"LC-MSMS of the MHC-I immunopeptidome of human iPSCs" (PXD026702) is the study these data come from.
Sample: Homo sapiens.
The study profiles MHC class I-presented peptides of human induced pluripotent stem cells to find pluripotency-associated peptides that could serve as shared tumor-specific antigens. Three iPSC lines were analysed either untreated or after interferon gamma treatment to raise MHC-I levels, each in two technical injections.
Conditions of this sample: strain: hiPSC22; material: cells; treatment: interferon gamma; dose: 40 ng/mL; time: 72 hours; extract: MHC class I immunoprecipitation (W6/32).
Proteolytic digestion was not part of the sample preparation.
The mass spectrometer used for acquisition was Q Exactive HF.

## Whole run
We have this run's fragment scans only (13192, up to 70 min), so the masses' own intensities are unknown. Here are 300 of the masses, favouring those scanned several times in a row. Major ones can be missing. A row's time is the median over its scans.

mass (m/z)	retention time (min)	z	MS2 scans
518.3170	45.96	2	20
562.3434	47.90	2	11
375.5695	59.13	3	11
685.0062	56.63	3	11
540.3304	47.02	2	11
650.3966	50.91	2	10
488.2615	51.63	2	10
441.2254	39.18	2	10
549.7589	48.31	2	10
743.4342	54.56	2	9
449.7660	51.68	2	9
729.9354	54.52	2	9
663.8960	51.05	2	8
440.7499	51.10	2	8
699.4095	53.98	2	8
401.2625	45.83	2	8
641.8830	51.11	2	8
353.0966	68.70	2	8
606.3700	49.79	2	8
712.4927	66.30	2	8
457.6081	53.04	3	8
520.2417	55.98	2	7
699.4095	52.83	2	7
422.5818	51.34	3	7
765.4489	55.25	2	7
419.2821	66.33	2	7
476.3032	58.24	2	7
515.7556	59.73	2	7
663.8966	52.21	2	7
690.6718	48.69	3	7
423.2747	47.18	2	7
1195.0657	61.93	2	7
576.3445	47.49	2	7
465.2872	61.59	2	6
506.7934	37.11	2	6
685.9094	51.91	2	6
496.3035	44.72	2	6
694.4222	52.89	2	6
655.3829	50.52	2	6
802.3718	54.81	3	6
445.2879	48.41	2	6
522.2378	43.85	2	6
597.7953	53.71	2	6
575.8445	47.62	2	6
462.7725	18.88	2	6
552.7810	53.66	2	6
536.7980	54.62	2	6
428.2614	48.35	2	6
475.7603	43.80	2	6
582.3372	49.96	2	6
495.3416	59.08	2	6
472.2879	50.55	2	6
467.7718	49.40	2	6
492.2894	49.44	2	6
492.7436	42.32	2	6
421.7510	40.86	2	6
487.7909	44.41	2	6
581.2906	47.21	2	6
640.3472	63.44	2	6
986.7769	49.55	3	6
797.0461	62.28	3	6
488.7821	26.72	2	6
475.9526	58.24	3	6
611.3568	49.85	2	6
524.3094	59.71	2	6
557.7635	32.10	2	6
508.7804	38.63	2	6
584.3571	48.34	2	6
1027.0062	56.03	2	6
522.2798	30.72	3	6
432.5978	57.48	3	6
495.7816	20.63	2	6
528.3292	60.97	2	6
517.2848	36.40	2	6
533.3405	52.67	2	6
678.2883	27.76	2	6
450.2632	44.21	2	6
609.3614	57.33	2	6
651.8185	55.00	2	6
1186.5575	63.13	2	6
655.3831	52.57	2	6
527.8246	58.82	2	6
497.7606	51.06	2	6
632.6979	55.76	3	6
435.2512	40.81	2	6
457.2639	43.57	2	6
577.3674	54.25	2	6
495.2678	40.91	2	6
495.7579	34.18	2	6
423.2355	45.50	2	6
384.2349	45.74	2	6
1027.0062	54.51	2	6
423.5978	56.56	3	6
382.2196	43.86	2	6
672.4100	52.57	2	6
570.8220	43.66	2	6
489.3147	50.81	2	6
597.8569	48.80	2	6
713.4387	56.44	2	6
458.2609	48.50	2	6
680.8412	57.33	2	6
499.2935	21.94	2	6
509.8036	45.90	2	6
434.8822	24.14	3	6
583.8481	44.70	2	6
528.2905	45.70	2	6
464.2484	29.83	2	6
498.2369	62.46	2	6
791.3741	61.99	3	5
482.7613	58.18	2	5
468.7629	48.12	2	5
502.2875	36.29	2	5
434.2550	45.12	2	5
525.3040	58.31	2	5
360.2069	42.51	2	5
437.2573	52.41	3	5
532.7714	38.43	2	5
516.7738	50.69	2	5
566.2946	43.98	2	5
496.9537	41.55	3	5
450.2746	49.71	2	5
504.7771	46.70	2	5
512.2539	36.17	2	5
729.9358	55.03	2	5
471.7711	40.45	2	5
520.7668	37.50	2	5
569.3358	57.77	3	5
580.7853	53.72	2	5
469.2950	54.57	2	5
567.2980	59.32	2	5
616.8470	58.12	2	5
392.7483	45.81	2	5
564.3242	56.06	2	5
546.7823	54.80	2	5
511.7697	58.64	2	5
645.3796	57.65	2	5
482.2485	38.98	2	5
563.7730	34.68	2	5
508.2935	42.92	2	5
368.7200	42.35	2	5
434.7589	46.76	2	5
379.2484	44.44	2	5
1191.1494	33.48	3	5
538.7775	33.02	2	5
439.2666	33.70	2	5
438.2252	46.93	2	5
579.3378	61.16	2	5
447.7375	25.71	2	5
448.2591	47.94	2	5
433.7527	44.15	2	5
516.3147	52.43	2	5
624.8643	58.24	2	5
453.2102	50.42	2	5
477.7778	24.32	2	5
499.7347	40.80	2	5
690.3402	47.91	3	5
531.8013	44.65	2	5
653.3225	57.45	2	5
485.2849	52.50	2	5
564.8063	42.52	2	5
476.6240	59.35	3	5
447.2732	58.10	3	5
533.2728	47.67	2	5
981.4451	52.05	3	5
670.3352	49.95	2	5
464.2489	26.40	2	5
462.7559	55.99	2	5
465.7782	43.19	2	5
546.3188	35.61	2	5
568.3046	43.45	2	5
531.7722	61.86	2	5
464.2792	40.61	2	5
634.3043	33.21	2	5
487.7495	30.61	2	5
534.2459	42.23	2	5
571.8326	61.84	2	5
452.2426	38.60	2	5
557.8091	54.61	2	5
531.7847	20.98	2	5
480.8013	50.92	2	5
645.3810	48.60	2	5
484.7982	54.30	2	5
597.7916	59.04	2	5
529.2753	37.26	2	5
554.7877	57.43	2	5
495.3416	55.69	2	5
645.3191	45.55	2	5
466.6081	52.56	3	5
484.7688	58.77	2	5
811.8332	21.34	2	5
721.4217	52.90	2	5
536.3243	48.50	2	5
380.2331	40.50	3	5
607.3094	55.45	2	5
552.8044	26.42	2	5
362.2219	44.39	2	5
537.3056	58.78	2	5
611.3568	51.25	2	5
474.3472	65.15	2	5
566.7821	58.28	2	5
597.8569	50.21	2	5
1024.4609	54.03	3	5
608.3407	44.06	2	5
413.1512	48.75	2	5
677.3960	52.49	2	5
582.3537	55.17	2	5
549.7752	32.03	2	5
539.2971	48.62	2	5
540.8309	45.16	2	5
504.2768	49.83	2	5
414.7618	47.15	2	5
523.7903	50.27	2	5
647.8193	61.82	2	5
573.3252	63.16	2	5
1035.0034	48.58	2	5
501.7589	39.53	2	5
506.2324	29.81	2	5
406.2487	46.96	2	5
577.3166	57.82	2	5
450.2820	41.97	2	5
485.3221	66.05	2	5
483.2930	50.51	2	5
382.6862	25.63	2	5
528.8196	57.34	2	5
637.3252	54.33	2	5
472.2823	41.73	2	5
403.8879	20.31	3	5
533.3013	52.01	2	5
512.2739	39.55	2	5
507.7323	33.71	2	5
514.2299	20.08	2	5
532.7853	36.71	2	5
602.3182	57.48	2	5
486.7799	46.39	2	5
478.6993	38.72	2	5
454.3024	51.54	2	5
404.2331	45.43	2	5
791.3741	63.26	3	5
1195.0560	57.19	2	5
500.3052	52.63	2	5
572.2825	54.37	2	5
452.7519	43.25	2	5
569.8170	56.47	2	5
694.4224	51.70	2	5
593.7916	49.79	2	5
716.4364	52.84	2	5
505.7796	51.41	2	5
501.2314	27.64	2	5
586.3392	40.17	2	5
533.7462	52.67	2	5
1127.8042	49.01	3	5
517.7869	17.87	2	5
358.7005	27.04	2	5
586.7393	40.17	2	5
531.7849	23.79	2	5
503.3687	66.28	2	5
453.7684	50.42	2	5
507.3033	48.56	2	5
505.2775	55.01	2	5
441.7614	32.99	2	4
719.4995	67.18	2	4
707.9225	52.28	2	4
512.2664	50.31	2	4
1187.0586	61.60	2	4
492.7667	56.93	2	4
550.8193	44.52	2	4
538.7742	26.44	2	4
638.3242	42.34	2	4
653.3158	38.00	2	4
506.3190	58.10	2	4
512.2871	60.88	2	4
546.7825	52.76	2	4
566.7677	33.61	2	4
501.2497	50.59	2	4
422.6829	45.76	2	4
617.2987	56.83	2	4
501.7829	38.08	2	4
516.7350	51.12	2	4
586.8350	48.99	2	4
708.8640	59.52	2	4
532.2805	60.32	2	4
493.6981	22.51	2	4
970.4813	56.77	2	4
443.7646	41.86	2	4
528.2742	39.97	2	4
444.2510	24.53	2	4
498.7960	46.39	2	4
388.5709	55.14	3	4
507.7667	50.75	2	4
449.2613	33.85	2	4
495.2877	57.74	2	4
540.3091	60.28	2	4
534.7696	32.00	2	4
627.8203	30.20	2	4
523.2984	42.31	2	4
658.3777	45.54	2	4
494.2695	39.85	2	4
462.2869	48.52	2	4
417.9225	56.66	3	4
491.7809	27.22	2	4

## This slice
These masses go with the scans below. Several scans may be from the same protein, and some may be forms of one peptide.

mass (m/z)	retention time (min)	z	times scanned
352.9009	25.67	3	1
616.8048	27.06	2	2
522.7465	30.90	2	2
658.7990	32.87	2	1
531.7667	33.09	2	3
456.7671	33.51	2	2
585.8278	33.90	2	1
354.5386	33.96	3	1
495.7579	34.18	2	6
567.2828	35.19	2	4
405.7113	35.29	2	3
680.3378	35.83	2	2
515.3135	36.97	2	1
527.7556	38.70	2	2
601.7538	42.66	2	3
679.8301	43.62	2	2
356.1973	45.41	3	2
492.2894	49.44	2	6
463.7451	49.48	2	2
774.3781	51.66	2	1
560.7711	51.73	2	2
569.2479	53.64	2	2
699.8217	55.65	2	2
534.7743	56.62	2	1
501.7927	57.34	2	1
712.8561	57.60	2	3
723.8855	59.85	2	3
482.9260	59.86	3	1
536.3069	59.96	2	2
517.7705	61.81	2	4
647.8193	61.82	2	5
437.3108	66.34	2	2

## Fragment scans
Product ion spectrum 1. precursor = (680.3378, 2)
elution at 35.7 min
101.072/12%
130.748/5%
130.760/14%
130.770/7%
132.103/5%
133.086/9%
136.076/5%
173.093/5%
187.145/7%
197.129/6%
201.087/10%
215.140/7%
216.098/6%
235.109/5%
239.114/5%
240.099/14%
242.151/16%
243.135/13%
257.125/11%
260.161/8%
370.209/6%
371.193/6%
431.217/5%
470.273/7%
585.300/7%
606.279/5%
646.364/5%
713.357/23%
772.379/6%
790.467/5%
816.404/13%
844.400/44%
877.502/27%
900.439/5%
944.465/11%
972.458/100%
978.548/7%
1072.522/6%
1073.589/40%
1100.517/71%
Possible sequences: {"AEIRDQMQQQL": 0.99}
Assignments: 972.458 b8; 1100.517 b9; 844.400 b7; 713.357 b6; 242.151 y2-H2O; 816.404 a7; 243.135 y2-NH3; 101.072 imm(Q); 944.465 a8; 257.125 int. QQ; 201.087 b2; 260.161 y2; 585.300 b5; 470.273 b4; 1072.522 a9; 370.209 y3-H2O; 371.193 y3-NH3; 173.093 a2; 132.103 y1; 606.279 b10-NH3 2+

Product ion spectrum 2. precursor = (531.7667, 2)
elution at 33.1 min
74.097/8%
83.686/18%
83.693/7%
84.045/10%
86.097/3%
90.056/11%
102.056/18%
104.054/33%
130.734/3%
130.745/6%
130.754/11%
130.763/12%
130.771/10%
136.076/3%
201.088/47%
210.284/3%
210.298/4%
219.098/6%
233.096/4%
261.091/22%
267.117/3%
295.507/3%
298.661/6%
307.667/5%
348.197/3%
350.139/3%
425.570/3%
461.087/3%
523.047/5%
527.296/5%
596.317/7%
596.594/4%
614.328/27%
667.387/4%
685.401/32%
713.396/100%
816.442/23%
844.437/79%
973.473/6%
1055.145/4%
Possible sequences: {"RLQESVMEA": 0.99}
Assignments: 713.396 b6; 844.437 b7; 201.088 y2-H2O; 104.054 imm(M); 685.401 a6; 614.328 b5; 816.442 a7; 261.091 int. ME; 102.056 imm(E); 90.056 y1; 84.045 imm(E-H2O); 596.317 b5-H2O; 219.098 y2; 298.661 b5-H2O 2+; 973.473 b8; 527.296 b4; 307.667 b5 2+; 233.096 int. ME-CO; 348.197 b6-H2O 2+; 350.139 y3; 86.097 imm(L/I)

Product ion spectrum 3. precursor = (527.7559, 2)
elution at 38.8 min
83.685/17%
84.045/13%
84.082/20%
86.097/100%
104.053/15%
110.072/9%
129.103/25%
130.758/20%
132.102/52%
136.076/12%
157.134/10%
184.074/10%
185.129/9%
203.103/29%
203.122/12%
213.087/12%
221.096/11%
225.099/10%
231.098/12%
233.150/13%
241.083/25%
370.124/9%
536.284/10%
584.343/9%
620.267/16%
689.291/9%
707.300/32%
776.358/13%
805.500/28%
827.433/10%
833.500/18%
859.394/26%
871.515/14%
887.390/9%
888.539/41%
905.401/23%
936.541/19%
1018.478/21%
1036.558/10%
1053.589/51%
Possible sequences: {"EEEIHSPTL": 0.90}
Assignments: 86.097 imm(L/I); 132.102 y1; 707.300 b6-H2O; 241.083 b2-H2O; 905.401 b8-H2O; 620.267 b5-H2O; 84.045 imm(E-H2O); 233.150 y2; 231.098 a2; 536.284 y5-H2O; 110.072 imm(H); 370.124 b3-H2O

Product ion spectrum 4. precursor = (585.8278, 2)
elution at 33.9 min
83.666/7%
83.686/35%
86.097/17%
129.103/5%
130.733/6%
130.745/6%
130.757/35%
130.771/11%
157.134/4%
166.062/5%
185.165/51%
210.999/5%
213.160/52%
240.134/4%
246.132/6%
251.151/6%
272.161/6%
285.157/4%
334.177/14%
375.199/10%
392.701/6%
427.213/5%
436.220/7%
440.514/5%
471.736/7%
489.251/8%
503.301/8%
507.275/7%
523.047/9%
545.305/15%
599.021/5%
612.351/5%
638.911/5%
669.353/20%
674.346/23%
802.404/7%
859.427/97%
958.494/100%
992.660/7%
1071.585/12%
Possible sequences: {"VLVGQEAVREA": 0.99}
Assignments: 958.494 y9; 859.427 y8; 213.160 b2; 185.165 a2; 674.346 y6; 86.097 imm(L/I); 545.305 y5; 1071.585 y10; 375.199 y3; 802.404 y7; 392.701 y7-H2O 2+; 285.157 int. VGQ

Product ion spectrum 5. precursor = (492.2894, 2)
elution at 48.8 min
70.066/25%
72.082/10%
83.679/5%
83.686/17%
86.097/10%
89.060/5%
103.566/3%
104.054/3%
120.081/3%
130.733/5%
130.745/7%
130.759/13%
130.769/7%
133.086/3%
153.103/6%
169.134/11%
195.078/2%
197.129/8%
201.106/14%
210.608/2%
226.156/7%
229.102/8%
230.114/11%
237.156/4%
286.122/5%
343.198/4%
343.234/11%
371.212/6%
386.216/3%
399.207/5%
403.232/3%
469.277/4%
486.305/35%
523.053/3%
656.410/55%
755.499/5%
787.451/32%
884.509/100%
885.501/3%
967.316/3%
Possible sequences: {"VPMGIPRTL": 0.99}
Assignments: 884.509 y8; 656.410 y6; 486.305 y4; 787.451 y7; 70.066 imm(P); 201.106 int. PM-CO; 169.134 a2; 86.097 imm(L/I); 72.082 imm(V); 197.129 b2; 229.102 int. PM; 399.207 int. PMGI; 286.122 int. PMG; 469.277 y4-NH3; 104.054 imm(M)

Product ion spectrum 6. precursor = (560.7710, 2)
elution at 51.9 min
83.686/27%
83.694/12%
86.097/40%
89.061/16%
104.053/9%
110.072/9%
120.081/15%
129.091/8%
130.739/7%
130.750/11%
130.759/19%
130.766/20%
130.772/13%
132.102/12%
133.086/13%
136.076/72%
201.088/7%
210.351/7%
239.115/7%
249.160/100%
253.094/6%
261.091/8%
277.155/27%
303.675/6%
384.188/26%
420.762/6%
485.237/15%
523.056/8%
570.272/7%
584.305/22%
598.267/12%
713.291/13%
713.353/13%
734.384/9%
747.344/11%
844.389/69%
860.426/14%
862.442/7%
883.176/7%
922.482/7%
Possible sequences: {"YLMEVTHDL": 0.99}
Assignments: 249.160 a2; 136.076 imm(Y); 844.389 y7; 86.097 imm(L/I); 277.155 b2; 384.188 y3; 584.305 y5; 485.237 y4; 713.353 y6; 132.102 y1; 104.053 imm(M); 110.072 imm(H); 261.091 int. ME; 239.115 int. TH; 253.094 int. HD

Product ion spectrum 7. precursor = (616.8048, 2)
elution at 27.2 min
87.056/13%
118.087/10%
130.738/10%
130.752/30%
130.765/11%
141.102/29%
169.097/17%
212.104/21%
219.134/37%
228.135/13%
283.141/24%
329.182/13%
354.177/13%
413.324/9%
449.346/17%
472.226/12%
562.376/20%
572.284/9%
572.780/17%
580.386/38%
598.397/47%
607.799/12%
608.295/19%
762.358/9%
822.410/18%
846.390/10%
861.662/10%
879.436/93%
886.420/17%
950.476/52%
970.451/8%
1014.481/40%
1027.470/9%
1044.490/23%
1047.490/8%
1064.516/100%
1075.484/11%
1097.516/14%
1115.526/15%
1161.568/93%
Possible sequences: {"APNAGSRMTQTV": 0.99}
Assignments: 1064.516 y10; 1161.568 y11; 879.436 y8; 950.476 y9; 1014.481 b10; 219.134 y2; 141.102 a2; 283.141 b3; 212.104 int. PN; 608.295 parent-NH3 2+; 822.410 y7; 886.420 b9; 169.097 b2; 572.780 y11-NH3 2+; 1115.526 b11; 1097.516 b11-H2O; 87.056 imm(N); 329.182 y3-H2O; 354.177 b4; 607.799 parent-H2O 2+; 118.087 y1; 572.284 y11-H2O 2+; 1047.490 y10-NH3

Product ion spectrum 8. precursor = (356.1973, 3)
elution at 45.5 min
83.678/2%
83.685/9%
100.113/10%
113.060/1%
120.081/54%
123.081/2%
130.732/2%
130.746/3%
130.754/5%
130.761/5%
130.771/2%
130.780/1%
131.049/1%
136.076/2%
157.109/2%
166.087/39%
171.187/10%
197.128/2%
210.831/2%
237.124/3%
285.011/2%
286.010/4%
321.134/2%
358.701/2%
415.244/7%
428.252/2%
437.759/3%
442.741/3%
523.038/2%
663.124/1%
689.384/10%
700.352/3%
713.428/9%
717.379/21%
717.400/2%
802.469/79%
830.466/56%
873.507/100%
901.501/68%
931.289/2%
Possible sequences: {"RPSRGYLAF": 0.90}
Assignments: 873.507 a8; 802.469 a7; 901.501 b8; 830.466 b7; 120.081 imm(F); 166.087 y1; 717.379 b6; 689.384 a6; 700.352 b6-NH3; 442.741 b8-NH3 2+; 237.124 y2; 136.076 imm(Y)

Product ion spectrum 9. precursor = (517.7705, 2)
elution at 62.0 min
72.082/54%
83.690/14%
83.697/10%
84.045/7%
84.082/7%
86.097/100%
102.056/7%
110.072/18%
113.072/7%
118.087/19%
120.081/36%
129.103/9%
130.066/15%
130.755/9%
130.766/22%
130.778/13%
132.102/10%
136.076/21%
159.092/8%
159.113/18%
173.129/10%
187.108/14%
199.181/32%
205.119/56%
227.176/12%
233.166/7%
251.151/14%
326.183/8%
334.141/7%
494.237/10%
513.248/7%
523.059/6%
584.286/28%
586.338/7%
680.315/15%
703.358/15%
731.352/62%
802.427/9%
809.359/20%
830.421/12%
Possible sequences: {"HLFDAFVSV": 0.99}
Assignments: 86.097 imm(L/I); 731.352 b6; 205.119 y2; 72.082 imm(V); 120.081 imm(F); 584.286 b5; 118.087 y1; 110.072 imm(H); 703.358 a6; 187.108 y2-H2O; 251.151 b2; 830.421 b7; 802.427 a7; 513.248 b4; 334.141 int. FDA

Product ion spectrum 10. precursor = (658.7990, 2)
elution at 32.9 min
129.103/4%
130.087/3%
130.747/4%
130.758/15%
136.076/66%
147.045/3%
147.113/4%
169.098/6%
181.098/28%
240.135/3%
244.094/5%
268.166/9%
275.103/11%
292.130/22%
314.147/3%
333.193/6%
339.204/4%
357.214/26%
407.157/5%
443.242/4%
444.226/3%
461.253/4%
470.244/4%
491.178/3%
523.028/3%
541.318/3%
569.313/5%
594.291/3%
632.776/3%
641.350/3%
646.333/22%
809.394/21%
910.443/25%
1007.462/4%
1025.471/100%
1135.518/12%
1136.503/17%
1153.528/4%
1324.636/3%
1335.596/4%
Possible sequences: {"YQDTYGQQWK": 0.99}
Assignments: 1025.471 y8; 136.076 imm(Y); 910.443 y7; 292.130 b2; 646.333 y5; 809.394 y6; 1136.503 y9-NH3; 1135.518 y9-H2O; 275.103 b2-NH3; 333.193 y2; 407.157 b3; 244.094 int. QD; 1007.462 y8-H2O; 1153.528 y9; 461.253 y3; 443.242 y3-H2O; 147.113 y1; 129.103 y1-H2O; 444.226 y3-NH3; 130.087 y1-NH3; 491.178 b4-NH3; 314.147 int. GQQ

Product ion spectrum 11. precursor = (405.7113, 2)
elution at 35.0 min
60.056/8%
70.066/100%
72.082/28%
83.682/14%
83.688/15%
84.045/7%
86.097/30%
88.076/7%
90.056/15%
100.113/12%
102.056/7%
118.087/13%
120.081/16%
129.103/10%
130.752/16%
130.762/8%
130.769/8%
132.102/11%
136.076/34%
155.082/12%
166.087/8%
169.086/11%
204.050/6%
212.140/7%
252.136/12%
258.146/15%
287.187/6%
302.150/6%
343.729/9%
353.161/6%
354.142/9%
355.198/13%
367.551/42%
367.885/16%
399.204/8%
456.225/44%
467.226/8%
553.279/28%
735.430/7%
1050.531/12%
Possible sequences: {"FGPPGPPAA": 0.99}
Assignments: 70.066 imm(P); 456.225 b5; 553.279 b6; 120.081 imm(F); 90.056 y1; 258.146 y3; 355.198 y4; 252.136 int. GPP; 399.204 b4; 302.150 b3

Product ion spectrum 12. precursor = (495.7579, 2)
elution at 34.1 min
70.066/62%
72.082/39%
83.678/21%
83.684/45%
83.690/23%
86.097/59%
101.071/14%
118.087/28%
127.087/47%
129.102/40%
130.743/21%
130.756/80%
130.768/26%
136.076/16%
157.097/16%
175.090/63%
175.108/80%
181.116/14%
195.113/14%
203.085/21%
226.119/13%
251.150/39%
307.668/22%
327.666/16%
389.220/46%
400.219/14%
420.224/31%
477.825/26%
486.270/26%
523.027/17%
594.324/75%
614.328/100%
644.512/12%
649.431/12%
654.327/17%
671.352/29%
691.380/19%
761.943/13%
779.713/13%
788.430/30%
Possible sequences: {"AMPPPPPQGV": 0.99}
Assignments: 614.328 int. PPPPPQ; 175.108 y2; 594.324 y6; 175.090 a2; 70.066 imm(P); 389.220 int. PPPP; 72.082 imm(V); 420.224 int. PPPQ; 788.430 y8; 118.087 y1; 486.270 int. PPPPP; 203.085 b2; 691.380 y7; 157.097 y2-H2O; 400.219 y4; 101.071 imm(Q)

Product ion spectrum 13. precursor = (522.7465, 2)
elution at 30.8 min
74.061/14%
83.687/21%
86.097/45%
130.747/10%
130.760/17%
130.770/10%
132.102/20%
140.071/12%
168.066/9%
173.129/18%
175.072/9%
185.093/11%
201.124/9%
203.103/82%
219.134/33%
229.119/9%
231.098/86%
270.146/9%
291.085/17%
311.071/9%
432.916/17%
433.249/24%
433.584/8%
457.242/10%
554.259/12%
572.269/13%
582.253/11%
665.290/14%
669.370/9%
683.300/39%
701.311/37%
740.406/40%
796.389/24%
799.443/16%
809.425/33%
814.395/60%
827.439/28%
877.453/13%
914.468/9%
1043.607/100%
Possible sequences: {"TEIEDSHTL": 0.99}
Assignments: 231.098 b2; 203.103 a2; 814.395 y7; 86.097 imm(L/I); 683.300 y6-H2O; 701.311 y6; 796.389 y7-H2O; 132.102 y1; 74.061 a1; 572.269 y5; 554.259 y5-H2O; 457.242 y4

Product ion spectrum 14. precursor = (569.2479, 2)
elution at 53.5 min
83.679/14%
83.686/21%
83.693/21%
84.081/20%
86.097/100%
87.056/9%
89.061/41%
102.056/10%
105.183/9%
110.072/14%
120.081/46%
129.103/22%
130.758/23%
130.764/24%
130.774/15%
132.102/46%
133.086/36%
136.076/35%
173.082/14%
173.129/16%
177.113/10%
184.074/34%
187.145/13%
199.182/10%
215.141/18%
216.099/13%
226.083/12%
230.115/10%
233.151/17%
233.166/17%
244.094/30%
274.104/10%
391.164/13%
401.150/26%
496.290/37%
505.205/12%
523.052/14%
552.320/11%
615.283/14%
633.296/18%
Possible sequences: {"NEFNPMGDTL": 0.99}
Assignments: 86.097 imm(L/I); 132.102 y1; 120.081 imm(F); 244.094 b2; 401.150 int. PMGD; 215.141 y2-H2O; 633.296 y6; 233.151 y2; 615.283 y6-H2O; 216.099 a2; 391.164 b3; 226.083 b2-H2O; 505.205 b4; 274.104 int. GDT; 102.056 imm(E); 87.056 a1

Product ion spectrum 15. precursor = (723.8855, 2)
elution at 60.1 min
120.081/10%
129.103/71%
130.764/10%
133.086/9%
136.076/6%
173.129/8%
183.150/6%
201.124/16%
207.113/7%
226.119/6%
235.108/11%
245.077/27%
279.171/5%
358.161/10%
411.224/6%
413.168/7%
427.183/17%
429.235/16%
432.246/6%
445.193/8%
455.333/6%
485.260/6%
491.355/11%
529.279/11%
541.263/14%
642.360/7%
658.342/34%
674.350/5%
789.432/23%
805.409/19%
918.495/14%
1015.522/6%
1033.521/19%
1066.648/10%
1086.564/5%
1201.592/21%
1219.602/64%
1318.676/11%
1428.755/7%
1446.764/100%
Possible sequences: {"KVWDLFPEADKV": 0.99}
Assignments: 1446.764 parent; 1219.602 y10; 658.342 y6; 789.432 b6; 1201.592 b10; 805.409 y7; 1033.521 y9; 918.495 y8; 541.263 int. PEADK; 1318.676 y11; 529.279 b4; 120.081 imm(F); 413.168 int. PEAD; 642.360 b5; 432.246 y4; 1015.522 b8; 1086.564 b9

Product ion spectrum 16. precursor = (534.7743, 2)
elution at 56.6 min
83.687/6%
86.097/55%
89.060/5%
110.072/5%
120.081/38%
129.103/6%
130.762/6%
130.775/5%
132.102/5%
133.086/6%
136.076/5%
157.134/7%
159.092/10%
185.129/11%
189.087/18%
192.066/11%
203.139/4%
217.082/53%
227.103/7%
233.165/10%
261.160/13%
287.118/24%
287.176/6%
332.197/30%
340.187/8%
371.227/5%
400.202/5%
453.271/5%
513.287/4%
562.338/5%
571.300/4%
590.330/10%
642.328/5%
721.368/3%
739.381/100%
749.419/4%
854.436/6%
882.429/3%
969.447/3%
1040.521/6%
Possible sequences: {"SEIPEIIHM": 0.99}
Assignments: 739.381 y6; 86.097 imm(L/I); 217.082 b2; 287.118 y2; 189.087 a2; 590.330 int. PEIIH; 340.187 int. EIP; 227.103 int. PE; 453.271 int. IPEI; 400.202 y3; 642.328 y5; 110.072 imm(H); 513.287 y4; 721.368 y6-H2O

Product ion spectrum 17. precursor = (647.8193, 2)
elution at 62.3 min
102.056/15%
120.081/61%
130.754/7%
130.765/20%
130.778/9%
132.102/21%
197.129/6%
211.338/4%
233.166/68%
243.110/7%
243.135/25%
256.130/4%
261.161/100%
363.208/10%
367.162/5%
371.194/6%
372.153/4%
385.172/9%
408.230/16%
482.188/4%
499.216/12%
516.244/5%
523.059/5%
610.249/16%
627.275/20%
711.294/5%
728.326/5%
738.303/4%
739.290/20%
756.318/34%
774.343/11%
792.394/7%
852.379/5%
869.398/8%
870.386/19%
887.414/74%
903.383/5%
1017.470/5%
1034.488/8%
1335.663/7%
Possible sequences: {"FLFPGTENQEL": 0.99}
Assignments: 261.161 b2; 887.414 y8; 233.166 a2; 120.081 imm(F); 243.135 y2-H2O; 132.102 y1; 627.275 int. PGTENQ; 870.386 y8-NH3; 408.230 b3; 102.056 imm(E); 499.216 int. PGTEN; 385.172 int. PGTE; 869.398 y8-H2O; 243.110 int. NQ; 792.394 b7; 371.194 y3-H2O; 1017.470 b9-NH3; 256.130 int. PGT; 372.153 int. ENQ

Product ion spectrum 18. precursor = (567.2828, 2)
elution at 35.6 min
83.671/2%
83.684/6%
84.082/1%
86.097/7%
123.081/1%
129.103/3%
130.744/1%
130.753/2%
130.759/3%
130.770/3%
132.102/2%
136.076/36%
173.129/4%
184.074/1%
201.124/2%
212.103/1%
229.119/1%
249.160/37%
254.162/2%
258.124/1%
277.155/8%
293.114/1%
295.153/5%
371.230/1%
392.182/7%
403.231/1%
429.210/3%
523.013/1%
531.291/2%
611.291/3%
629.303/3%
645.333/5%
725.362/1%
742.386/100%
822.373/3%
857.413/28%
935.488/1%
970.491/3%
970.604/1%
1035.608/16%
Possible sequences: {"YLDPNQRDL": 0.99}
Assignments: 742.386 y6; 249.160 a2; 136.076 imm(Y); 857.413 y7; 277.155 b2; 392.182 b3; 86.097 imm(L/I); 645.333 y5; 970.491 y8; 611.291 int. PNQRD; 429.210 y7 2+; 531.291 y4; 132.102 y1; 403.231 y3; 229.119 y2-H2O; 725.362 y6-NH3; 212.103 int. PN

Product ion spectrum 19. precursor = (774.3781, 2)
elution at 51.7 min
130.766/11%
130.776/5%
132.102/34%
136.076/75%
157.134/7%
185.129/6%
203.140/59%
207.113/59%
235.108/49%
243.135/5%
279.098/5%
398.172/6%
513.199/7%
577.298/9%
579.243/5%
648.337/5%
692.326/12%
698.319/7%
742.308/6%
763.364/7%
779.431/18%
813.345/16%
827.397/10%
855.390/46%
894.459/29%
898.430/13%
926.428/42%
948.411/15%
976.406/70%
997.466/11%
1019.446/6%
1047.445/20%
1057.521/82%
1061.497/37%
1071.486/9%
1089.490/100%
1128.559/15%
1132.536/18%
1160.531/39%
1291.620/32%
Possible sequences: no reliable match

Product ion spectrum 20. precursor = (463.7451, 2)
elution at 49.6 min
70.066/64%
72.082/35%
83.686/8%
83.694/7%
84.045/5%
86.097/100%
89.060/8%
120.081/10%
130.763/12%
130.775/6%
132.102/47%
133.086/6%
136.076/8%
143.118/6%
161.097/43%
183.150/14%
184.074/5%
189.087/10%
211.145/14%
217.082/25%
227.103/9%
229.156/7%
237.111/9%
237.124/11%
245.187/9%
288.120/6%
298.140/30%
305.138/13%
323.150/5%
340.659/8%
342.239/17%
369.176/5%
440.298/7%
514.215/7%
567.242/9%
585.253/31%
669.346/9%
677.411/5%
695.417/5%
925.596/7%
Possible sequences: {"SEAPEAPLL": 0.99}
Assignments: 86.097 imm(L/I); 70.066 imm(P); 132.102 y1; 585.253 b6; 298.140 int. EAP; 217.082 b2; 342.239 y3; 211.145 int. PL; 183.150 int. PL-CO; 189.087 a2; 227.103 int. PE; 245.187 y2; 567.242 b6-H2O; 514.215 b5; 288.120 b3; 84.045 imm(E-H2O); 369.176 int. APEA

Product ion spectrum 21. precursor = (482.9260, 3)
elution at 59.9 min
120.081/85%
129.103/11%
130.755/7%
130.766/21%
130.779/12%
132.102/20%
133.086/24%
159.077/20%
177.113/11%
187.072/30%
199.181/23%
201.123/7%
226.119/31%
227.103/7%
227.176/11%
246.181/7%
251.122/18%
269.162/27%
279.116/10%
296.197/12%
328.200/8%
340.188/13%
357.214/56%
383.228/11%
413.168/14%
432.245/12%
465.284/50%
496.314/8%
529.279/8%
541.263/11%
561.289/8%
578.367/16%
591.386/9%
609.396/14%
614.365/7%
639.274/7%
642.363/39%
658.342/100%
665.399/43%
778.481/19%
Same neutral mass as scan 15, in a different charge state and at about the same time. The peaks in common include that scan's b4, b5, y4 and y6.
Possible sequences: {"KVWDLFPEADKV": 0.99}
Assignments: 658.342 y6; 120.081 imm(F); 642.363 b5; 413.168 int. PEAD; 432.245 y4; 541.263 int. PEADK; 561.289 y5; 529.279 b4; 246.181 y2; 614.365 a5
Probable co-eluting peptide: GELSLPVHL [z=2] - 132.102 y1; 187.072 b2; 269.162 y2; 465.284 y4; 578.367 y5; 665.399 y6; 778.481 y7

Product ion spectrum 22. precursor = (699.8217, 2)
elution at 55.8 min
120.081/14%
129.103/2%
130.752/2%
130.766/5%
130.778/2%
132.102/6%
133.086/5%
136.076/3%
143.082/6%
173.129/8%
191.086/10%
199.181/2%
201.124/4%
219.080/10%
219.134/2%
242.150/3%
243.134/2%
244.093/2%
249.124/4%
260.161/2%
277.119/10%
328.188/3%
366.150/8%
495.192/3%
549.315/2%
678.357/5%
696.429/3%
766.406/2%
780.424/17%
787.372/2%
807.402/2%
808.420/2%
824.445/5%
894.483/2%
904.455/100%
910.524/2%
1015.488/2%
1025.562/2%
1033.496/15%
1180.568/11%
Possible sequences: {"SMFEPEEQFRV": 0.99}
Assignments: 904.455 y7; 1033.496 y8; 120.081 imm(F); 1180.568 y9; 219.080 b2; 191.086 a2; 277.119 int. FE; 366.150 b3; 678.357 y5; 249.124 int. FE-CO; 495.192 b4; 807.402 y6; 1015.488 y8-H2O; 549.315 y4; 787.372 int. PEEQFR

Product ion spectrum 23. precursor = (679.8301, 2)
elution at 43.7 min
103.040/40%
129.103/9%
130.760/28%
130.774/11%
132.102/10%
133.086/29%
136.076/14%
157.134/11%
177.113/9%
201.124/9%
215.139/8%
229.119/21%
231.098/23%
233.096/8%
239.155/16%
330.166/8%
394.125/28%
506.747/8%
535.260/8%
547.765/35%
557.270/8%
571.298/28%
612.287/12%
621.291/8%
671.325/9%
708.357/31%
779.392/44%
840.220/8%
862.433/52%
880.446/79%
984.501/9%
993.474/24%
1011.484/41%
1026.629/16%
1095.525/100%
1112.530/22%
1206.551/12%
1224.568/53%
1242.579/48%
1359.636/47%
Possible sequences: {"RLWDHATMTEV": 0.99}
Assignments: 880.446 b7; 862.433 b7-H2O; 779.392 b6; 1011.484 b8; 547.765 b9-H2O 2+; 708.357 b5; 571.298 b4; 993.474 b8-H2O; 231.098 int. TE; 1112.530 b9; 229.119 y2-H2O; 612.287 b10-H2O 2+; 233.096 int. TM; 621.291 b10 2+; 330.166 y3-H2O

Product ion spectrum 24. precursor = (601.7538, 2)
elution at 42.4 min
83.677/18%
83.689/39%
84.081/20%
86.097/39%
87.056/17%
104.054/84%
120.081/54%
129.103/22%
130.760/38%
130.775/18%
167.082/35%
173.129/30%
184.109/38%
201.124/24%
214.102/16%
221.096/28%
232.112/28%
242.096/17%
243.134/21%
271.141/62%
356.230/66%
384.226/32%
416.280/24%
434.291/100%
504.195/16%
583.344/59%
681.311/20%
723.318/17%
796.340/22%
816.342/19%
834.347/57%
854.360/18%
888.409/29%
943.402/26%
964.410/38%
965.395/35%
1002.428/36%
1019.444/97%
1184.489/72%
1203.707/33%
Possible sequences: {"QMFDSKNMMA": 0.70, "QMFDAKNM[Oxidation]MA": 0.20}
Different peptides fit this precursor.
Assignments (first sequence): 104.054 imm(M); 834.347 b7-NH3; 120.081 imm(F); 964.410 b8-H2O; 965.395 b8-NH3; 232.112 a2; 221.096 y2; 943.402 y8; 796.340 y7; 681.311 y6; 84.081 imm(K-NH3); 87.056 imm(N); 242.096 b2-H2O; 504.195 b4-H2O

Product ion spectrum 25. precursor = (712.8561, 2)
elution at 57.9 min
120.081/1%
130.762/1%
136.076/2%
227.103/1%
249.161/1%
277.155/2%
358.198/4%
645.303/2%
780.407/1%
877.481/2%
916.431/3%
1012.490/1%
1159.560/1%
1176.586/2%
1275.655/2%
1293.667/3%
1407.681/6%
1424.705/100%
Possible sequences: {"RMLEDRDLFVM": 0.90}
Assignments: 1424.705 parent; 916.431 b7; 1275.655 b10; 645.303 b5; 1176.586 b9; 120.081 imm(F); 780.407 y6; 1012.490 b8-NH3; 1159.560 b9-NH3

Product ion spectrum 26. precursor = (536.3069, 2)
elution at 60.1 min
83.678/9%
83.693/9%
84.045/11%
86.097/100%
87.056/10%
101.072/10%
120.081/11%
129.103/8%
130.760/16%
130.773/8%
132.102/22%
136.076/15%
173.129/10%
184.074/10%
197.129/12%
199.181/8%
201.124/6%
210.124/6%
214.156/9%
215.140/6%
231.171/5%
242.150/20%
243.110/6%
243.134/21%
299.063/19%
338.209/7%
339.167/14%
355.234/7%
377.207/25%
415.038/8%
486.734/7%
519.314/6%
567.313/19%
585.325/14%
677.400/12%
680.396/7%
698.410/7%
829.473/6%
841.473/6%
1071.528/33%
Possible sequences: unidentified

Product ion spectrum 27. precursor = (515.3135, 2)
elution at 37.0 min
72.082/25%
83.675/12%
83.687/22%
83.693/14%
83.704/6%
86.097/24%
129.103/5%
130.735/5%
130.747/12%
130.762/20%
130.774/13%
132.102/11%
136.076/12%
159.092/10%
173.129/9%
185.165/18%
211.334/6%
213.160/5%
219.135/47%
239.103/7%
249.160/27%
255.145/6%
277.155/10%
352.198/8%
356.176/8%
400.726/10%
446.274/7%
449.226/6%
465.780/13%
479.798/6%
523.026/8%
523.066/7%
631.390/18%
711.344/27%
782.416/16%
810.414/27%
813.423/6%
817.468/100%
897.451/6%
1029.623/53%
Possible sequences: no confident match

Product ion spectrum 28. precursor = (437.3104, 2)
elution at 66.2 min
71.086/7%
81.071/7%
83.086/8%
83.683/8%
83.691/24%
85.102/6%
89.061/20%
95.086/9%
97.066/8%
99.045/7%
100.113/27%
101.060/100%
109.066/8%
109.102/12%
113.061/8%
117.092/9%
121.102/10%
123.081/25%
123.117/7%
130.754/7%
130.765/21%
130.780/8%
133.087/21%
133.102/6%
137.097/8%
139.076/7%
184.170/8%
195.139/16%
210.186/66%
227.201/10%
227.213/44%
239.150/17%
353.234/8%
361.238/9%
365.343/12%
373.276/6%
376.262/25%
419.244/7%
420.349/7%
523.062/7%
Possible sequences: no confident match

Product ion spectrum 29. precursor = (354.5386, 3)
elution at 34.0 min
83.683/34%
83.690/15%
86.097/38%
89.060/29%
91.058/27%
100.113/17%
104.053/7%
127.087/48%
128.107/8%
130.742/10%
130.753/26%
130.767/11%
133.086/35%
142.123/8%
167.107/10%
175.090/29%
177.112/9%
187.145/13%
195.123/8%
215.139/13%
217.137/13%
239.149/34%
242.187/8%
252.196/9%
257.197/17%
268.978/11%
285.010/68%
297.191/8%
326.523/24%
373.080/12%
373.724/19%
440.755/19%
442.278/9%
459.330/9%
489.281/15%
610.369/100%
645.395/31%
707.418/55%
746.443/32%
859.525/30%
Possible sequences: {"AMLTGELKKA": 0.90}
Assignments: 86.097 imm(L/I); 746.443 y7; 645.395 y6; 859.525 y8; 175.090 a2; 373.724 y7 2+; 459.330 y4; 104.053 imm(M)

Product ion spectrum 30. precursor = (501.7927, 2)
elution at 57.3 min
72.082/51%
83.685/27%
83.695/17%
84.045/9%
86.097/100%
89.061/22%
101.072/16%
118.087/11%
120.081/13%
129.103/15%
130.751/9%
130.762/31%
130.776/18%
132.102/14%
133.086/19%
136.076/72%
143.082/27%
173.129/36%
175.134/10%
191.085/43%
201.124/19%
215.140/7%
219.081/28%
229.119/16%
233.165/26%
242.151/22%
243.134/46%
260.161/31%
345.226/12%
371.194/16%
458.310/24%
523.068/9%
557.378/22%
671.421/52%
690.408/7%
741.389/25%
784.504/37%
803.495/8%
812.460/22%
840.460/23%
Possible sequences: {"SMLNVLVRA": 0.99}
Assignments: 86.097 imm(L/I); 671.421 y6; 72.082 imm(V); 191.085 a2; 784.504 y7; 219.081 b2; 458.310 y4; 557.378 y5; 345.226 y3

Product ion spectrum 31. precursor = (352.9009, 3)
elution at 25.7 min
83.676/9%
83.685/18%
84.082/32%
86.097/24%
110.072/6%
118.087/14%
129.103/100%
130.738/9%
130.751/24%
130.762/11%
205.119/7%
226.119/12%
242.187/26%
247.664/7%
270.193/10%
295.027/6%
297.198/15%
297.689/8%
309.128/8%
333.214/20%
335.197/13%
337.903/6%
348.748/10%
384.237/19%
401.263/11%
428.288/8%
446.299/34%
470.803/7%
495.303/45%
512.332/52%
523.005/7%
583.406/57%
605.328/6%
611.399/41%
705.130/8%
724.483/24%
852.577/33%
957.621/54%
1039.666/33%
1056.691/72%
Possible sequences: {"RLNKVIKSV": 0.99}
Assignments: 1056.691 parent; 583.406 a5; 512.332 b4; 495.303 b4-NH3; 611.399 b5; 446.299 y4; 852.577 b7; 84.082 imm(K-NH3); 724.483 b6; 86.097 imm(L/I); 333.214 y3; 384.237 b3; 297.198 b5-H2O 2+; 118.087 y1; 270.193 b2; 428.288 y4-H2O; 297.689 b5-NH3 2+; 205.119 y2; 247.664 b4-H2O 2+

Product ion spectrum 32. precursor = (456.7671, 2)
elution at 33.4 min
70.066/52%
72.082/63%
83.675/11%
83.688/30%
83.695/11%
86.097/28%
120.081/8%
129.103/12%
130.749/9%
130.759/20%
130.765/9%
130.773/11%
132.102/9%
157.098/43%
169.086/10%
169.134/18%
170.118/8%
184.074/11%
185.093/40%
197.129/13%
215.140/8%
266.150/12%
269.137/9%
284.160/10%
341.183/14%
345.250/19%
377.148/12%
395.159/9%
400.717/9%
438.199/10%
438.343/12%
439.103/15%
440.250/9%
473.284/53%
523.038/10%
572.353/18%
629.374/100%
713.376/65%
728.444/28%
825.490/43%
Possible sequences: {"SPVGVGQRL": 0.99}
Assignments: 629.374 y6; 72.082 imm(V); 473.284 y4; 70.066 imm(P); 157.098 a2; 825.490 y8; 185.093 b2; 728.444 y7; 86.097 imm(L/I); 169.134 int. PV-CO; 572.353 y5; 341.183 b4; 197.129 int. PV; 266.150 b3-H2O; 284.160 b3; 440.250 b5; 132.102 y1

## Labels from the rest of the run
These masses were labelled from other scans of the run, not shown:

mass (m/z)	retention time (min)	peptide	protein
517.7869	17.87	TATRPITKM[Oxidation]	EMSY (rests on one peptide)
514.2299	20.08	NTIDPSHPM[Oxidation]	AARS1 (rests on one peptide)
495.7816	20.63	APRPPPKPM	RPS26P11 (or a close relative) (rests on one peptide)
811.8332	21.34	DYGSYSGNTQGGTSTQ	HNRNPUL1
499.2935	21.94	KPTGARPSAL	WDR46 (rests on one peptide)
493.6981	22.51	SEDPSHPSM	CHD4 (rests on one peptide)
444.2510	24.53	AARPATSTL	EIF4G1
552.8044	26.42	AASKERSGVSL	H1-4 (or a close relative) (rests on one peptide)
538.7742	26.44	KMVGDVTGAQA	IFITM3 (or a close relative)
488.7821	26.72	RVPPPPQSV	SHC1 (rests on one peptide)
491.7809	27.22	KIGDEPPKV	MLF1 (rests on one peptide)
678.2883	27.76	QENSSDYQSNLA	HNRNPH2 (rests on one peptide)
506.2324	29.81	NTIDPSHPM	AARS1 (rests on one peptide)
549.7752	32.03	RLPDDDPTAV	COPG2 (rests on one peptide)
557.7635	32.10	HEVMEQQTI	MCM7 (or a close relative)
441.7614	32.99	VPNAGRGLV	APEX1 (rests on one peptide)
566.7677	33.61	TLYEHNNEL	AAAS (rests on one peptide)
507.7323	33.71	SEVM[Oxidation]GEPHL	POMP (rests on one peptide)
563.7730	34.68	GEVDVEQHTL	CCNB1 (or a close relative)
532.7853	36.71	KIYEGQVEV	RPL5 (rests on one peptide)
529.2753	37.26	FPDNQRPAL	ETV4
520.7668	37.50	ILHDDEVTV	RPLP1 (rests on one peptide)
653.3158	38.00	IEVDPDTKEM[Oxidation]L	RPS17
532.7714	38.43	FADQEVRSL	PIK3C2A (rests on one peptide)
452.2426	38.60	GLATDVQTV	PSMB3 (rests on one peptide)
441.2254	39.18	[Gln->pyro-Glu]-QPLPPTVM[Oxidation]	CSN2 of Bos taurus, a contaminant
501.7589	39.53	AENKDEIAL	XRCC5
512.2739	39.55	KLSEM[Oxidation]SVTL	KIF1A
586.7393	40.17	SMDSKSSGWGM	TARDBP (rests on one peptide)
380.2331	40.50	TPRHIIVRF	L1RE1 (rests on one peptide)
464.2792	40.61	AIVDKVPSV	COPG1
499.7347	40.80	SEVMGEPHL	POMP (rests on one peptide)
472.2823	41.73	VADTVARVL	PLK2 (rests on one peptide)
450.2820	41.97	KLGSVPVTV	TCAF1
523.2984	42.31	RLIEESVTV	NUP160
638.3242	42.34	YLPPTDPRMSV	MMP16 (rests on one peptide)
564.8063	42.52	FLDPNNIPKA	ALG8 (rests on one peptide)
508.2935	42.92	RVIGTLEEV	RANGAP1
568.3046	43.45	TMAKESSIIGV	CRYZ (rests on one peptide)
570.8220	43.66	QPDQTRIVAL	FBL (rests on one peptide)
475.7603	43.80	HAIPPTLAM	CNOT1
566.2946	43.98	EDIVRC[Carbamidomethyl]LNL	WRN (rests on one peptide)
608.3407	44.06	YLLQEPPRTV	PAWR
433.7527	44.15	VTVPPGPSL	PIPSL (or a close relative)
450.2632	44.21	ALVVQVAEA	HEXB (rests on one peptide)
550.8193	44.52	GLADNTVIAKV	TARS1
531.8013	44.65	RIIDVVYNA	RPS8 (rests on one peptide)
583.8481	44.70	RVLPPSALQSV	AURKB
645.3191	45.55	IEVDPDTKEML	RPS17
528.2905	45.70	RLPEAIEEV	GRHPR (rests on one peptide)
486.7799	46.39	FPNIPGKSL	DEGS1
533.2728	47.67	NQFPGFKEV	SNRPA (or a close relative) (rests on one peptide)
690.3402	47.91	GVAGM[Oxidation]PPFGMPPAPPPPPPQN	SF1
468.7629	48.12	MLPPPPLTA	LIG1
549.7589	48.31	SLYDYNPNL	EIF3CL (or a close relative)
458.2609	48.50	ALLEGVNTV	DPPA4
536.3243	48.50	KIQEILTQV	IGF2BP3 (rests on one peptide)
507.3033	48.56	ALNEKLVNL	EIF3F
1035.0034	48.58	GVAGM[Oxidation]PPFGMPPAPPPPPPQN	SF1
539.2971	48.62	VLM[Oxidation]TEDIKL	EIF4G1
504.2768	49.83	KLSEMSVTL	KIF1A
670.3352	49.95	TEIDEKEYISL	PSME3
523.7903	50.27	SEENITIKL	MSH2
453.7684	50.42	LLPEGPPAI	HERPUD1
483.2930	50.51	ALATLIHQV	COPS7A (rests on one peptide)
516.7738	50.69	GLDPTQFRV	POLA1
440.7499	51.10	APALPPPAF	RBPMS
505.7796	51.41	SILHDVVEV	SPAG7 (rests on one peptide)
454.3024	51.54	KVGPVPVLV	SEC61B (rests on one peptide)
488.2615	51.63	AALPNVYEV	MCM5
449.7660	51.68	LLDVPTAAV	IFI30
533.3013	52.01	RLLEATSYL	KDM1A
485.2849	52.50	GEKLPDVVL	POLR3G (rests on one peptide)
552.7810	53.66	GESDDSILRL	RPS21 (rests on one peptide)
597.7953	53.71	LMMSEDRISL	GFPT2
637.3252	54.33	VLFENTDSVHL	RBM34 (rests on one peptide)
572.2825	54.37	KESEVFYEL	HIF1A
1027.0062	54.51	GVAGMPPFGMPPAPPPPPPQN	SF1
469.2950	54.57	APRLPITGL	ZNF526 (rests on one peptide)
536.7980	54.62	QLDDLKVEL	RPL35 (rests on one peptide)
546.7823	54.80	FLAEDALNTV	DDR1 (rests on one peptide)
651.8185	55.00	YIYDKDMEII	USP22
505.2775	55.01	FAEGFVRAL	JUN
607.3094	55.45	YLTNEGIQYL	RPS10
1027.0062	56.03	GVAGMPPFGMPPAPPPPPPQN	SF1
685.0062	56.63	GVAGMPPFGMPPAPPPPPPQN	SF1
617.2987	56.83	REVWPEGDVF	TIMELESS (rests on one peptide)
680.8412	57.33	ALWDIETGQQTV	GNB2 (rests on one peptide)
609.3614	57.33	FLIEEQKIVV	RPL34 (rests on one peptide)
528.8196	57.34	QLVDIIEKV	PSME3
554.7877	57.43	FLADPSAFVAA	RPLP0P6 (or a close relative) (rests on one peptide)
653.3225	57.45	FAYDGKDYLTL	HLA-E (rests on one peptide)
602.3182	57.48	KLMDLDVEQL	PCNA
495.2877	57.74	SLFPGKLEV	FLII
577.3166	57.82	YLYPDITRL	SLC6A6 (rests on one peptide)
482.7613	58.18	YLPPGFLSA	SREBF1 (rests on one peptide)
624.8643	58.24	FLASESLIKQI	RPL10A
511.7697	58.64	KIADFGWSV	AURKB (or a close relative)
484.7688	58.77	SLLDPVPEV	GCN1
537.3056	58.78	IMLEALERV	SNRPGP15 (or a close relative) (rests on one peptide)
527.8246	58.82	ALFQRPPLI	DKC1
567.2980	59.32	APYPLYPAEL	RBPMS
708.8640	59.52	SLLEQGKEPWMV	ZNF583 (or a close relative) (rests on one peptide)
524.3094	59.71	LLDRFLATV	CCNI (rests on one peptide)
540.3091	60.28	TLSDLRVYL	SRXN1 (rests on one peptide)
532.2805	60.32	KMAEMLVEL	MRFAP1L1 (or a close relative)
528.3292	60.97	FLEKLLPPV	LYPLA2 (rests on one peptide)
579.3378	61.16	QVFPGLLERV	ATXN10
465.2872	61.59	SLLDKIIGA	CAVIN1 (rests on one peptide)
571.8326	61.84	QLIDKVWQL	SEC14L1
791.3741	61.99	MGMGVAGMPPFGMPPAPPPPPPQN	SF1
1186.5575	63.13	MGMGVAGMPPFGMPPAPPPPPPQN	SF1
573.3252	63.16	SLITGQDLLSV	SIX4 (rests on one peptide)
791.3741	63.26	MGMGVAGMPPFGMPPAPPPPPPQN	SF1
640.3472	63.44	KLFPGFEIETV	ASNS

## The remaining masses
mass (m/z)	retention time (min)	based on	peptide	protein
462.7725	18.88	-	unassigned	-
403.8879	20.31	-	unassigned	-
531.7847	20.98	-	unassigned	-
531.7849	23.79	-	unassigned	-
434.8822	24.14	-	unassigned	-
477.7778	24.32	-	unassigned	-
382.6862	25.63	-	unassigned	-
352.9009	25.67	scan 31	RLNKVIKSV	DDB1
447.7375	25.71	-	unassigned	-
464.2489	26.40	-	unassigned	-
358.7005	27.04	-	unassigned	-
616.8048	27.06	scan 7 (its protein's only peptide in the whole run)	APNAGSRMTQTV	HSD17B4 (rests on one peptide)
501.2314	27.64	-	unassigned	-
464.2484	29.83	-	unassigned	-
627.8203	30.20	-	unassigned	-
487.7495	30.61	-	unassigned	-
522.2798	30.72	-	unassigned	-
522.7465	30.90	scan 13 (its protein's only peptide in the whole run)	TEIEDSHTL	TBRG4 (rests on one peptide)
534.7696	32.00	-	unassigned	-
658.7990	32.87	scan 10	YQDTYGQQWK	HNRNPR
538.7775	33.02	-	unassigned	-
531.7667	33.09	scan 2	RLQESVMEA	RAD21
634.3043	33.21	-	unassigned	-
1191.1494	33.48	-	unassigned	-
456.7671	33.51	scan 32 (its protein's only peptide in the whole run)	SPVGVGQRL	SOX3 (rests on one peptide)
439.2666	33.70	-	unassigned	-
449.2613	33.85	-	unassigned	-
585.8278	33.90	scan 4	VLVGQEAVREA	CYP2S1
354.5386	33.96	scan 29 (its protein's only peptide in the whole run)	AMLTGELKKA	WARS1 (rests on one peptide)
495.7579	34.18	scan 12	AMPPPPPQGV	RAD21
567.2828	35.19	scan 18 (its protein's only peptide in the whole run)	YLDPNQRDL	ZNF573 (rests on one peptide)
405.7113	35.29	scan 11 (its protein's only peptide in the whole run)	FGPPGPPAA	ITIH4 of Bos taurus, a contaminant (rests on one peptide)
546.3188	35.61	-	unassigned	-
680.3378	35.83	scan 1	AEIRDQMQQQL	LMNB1
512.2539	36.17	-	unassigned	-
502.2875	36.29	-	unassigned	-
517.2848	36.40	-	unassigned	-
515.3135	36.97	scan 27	unassigned	-
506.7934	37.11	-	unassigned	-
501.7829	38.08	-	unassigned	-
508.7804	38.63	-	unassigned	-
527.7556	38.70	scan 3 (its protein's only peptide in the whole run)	EEEIHSPTL	LIN28A (rests on one peptide)
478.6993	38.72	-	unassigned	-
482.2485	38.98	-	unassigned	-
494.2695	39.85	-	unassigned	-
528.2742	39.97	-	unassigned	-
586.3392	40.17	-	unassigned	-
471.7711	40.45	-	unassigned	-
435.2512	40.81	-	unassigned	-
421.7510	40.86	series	likely a PEG-type polymer or detergent, one of a series 44.026 Da apart in neutral mass	-
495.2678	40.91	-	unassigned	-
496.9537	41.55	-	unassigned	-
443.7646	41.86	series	likely a PEG-type polymer or detergent, one of a series 44.026 Da apart in neutral mass	-
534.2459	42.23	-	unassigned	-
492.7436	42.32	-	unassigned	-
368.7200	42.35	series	likely a PEG-type polymer or detergent, one of a series 44.026 Da apart in neutral mass	-
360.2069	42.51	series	likely a PEG-type polymer or detergent, one of a series 44.026 Da apart in neutral mass	-
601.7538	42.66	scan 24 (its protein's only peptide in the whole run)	QMFDSKNMMA (uncertain)	TUBB2A (or a close relative), if the peptide is right (rests on one peptide)
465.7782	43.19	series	likely a PEG-type polymer or detergent, one of a series 44.026 Da apart in neutral mass	-
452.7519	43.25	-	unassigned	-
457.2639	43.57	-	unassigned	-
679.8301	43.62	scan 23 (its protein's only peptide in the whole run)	RLWDHATMTEV	STRAP (rests on one peptide)
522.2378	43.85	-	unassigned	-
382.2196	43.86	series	likely a PEG-type polymer or detergent, one of a series 44.026 Da apart in neutral mass	-
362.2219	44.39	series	likely a PEG-type polymer or detergent, one of a series 44.026 Da apart in neutral mass	-
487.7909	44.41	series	likely a PEG-type polymer or detergent, one of a series 44.026 Da apart in neutral mass	-
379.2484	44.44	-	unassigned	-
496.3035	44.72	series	likely a PEG-type polymer or detergent, one of a series 44.026 Da apart in neutral mass	-
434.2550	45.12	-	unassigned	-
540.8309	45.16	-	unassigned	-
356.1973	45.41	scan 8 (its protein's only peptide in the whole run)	RPSRGYLAF	CRIPTO (rests on one peptide)
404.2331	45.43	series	likely a PEG-type polymer or detergent, one of a series 44.026 Da apart in neutral mass	-
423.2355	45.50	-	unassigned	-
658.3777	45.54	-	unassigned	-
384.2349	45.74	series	likely a PEG-type polymer or detergent, one of a series 44.026 Da apart in neutral mass	-
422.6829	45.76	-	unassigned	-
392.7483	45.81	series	likely a PEG-type polymer or detergent, one of a series 44.026 Da apart in neutral mass	-
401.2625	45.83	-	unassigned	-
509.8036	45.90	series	likely a PEG-type polymer or detergent, one of a series 44.026 Da apart in neutral mass	-
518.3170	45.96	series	likely a PEG-type polymer or detergent, one of a series 44.026 Da apart in neutral mass	-
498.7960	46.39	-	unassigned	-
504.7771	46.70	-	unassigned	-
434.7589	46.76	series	likely a PEG-type polymer or detergent, one of a series 44.026 Da apart in neutral mass	-
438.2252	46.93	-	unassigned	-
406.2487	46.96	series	likely a PEG-type polymer or detergent, one of a series 44.026 Da apart in neutral mass	-
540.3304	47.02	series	likely a PEG-type polymer or detergent, one of a series 44.026 Da apart in neutral mass	-
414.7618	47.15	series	likely a PEG-type polymer or detergent, one of a series 44.026 Da apart in neutral mass	-
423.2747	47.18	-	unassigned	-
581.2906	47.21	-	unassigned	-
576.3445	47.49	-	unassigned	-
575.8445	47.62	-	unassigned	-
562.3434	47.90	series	likely a PEG-type polymer or detergent, one of a series 44.026 Da apart in neutral mass	-
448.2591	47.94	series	likely a PEG-type polymer or detergent, one of a series 44.026 Da apart in neutral mass	-
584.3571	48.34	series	likely a PEG-type polymer or detergent, one of a series 44.026 Da apart in neutral mass	-
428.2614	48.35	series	likely a PEG-type polymer or detergent, one of a series 44.026 Da apart in neutral mass	-
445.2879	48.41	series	likely a PEG-type polymer or detergent, one of a series 44.026 Da apart in neutral mass	-
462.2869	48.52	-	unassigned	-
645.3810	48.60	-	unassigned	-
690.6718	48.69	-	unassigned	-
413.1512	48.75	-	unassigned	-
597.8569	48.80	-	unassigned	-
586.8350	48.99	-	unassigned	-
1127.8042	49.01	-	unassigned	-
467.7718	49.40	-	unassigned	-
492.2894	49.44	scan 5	VPMGIPRTL	CYP2S1
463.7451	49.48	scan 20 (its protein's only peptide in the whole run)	SEAPEAPLL	ZNF296 (rests on one peptide)
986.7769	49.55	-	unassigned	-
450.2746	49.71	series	likely a PEG-type polymer or detergent, one of a series 44.026 Da apart in neutral mass	-
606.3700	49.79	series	likely a PEG-type polymer or detergent, one of a series 44.026 Da apart in neutral mass	-
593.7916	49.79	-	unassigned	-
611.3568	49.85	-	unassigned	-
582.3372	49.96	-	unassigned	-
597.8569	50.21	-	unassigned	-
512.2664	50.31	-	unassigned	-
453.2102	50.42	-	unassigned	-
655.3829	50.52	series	likely a PEG-type polymer or detergent, one of a series 44.026 Da apart in neutral mass	-
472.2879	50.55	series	likely a PEG-type polymer or detergent, one of a series 44.026 Da apart in neutral mass	-
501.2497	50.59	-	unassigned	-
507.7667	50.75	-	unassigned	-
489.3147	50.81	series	likely a PEG-type polymer or detergent, one of a series 44.026 Da apart in neutral mass	-
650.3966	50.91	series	likely a PEG-type polymer or detergent, one of a series 44.026 Da apart in neutral mass	-
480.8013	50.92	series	likely a PEG-type polymer or detergent, one of a series 44.026 Da apart in neutral mass	-
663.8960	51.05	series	likely a PEG-type polymer or detergent, one of a series 44.026 Da apart in neutral mass	-
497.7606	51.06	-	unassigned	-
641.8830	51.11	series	likely a PEG-type polymer or detergent, one of a series 44.026 Da apart in neutral mass	-
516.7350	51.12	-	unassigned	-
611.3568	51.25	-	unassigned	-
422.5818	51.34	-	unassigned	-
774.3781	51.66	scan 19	unassigned	-
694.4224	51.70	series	likely a PEG-type polymer or detergent, one of a series 44.026 Da apart in neutral mass	-
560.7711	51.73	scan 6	YLMEVTHDL	LARS1
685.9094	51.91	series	likely a PEG-type polymer or detergent, one of a series 44.026 Da apart in neutral mass	-
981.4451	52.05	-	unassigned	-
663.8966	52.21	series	likely a PEG-type polymer or detergent, one of a series 44.026 Da apart in neutral mass	-
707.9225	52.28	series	likely a PEG-type polymer or detergent, one of a series 44.026 Da apart in neutral mass	-
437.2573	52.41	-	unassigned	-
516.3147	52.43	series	likely a PEG-type polymer or detergent, one of a series 44.026 Da apart in neutral mass	-
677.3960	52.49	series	likely a PEG-type polymer or detergent, one of a series 44.026 Da apart in neutral mass	-
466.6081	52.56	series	likely a PEG-type polymer or detergent, one of a series 44.026 Da apart in neutral mass	-
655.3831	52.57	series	likely a PEG-type polymer or detergent, one of a series 44.026 Da apart in neutral mass	-
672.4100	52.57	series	likely a PEG-type polymer or detergent, one of a series 44.026 Da apart in neutral mass	-
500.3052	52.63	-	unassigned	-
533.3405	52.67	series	likely a PEG-type polymer or detergent, one of a series 44.026 Da apart in neutral mass	-
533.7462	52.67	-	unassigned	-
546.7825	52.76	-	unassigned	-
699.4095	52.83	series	likely a PEG-type polymer or detergent, one of a series 44.026 Da apart in neutral mass	-
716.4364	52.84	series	likely a PEG-type polymer or detergent, one of a series 44.026 Da apart in neutral mass	-
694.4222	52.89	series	likely a PEG-type polymer or detergent, one of a series 44.026 Da apart in neutral mass	-
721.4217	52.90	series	likely a PEG-type polymer or detergent, one of a series 44.026 Da apart in neutral mass	-
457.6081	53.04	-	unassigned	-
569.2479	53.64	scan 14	NEFNPMGDTL	DDB2
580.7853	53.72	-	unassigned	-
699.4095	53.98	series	likely a PEG-type polymer or detergent, one of a series 44.026 Da apart in neutral mass	-
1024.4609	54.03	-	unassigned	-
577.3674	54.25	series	likely a PEG-type polymer or detergent, one of a series 44.026 Da apart in neutral mass	-
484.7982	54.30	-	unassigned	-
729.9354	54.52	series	likely a PEG-type polymer or detergent, one of a series 44.026 Da apart in neutral mass	-
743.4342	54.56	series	likely a PEG-type polymer or detergent, one of a series 44.026 Da apart in neutral mass	-
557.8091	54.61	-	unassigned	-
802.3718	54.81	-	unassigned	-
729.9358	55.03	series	likely a PEG-type polymer or detergent, one of a series 44.026 Da apart in neutral mass	-
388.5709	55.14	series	likely a PEG-type polymer or detergent, one of a series 44.026 Da apart in neutral mass	-
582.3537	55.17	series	likely a PEG-type polymer or detergent, one of a series 44.026 Da apart in neutral mass	-
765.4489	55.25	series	likely a PEG-type polymer or detergent, one of a series 44.026 Da apart in neutral mass	-
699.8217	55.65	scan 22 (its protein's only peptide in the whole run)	SMFEPEEQFRV	FRAS1 (rests on one peptide)
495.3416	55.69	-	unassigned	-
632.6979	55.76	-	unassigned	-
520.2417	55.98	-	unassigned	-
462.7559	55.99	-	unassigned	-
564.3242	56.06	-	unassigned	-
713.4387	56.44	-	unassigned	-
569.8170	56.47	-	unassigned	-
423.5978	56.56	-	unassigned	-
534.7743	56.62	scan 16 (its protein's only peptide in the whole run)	SEIPEIIHM	FLT1 (rests on one peptide)
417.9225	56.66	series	likely a PEG-type polymer or detergent, one of a series 44.026 Da apart in neutral mass	-
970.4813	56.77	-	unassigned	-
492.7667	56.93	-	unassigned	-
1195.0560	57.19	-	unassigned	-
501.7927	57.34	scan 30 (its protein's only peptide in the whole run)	SMLNVLVRA	IER2 (rests on one peptide)
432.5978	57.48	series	likely a PEG-type polymer or detergent, one of a series 44.026 Da apart in neutral mass	-
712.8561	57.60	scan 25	RMLEDRDLFVM	EIF3A
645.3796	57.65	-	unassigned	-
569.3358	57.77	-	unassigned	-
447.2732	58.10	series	likely a PEG-type polymer or detergent, one of a series 44.026 Da apart in neutral mass	-
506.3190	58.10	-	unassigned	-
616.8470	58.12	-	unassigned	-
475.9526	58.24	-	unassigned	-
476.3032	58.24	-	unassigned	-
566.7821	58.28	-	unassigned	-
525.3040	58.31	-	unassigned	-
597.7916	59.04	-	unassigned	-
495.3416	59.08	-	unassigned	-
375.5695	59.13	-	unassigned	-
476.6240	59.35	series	likely a PEG-type polymer or detergent, one of a series 44.026 Da apart in neutral mass	-
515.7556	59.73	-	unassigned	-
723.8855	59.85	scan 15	KVWDLFPEADKV	EIF3CL (or a close relative)
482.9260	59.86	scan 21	KVWDLFPEADKV	EIF3CL (or a close relative)
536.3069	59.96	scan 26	unassigned	-
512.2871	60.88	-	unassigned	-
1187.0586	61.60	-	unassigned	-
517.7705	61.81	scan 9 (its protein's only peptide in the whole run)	HLFDAFVSV	DEPDC1B (rests on one peptide)
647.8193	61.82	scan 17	FLFPGTENQEL	NES
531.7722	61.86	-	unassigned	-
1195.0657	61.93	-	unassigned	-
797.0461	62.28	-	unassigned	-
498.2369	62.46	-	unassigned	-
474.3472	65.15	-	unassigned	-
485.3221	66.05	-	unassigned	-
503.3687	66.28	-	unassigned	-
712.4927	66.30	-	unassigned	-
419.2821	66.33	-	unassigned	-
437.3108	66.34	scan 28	unassigned	-
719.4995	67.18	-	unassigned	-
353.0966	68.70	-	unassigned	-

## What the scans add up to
- Scans 2 and 12: 2 peptides of Double-strand-break repair protein rad21 homolog (RAD21, O60216). These scans cover residues 450-458 and 467-476 of its 631 residues.
- Scans 4 and 5: 2 peptides of Cytochrome P450 2S1 (CYP2S1, Q96SQ9). These scans cover residues 80-90 and 367-375 of its 504 residues.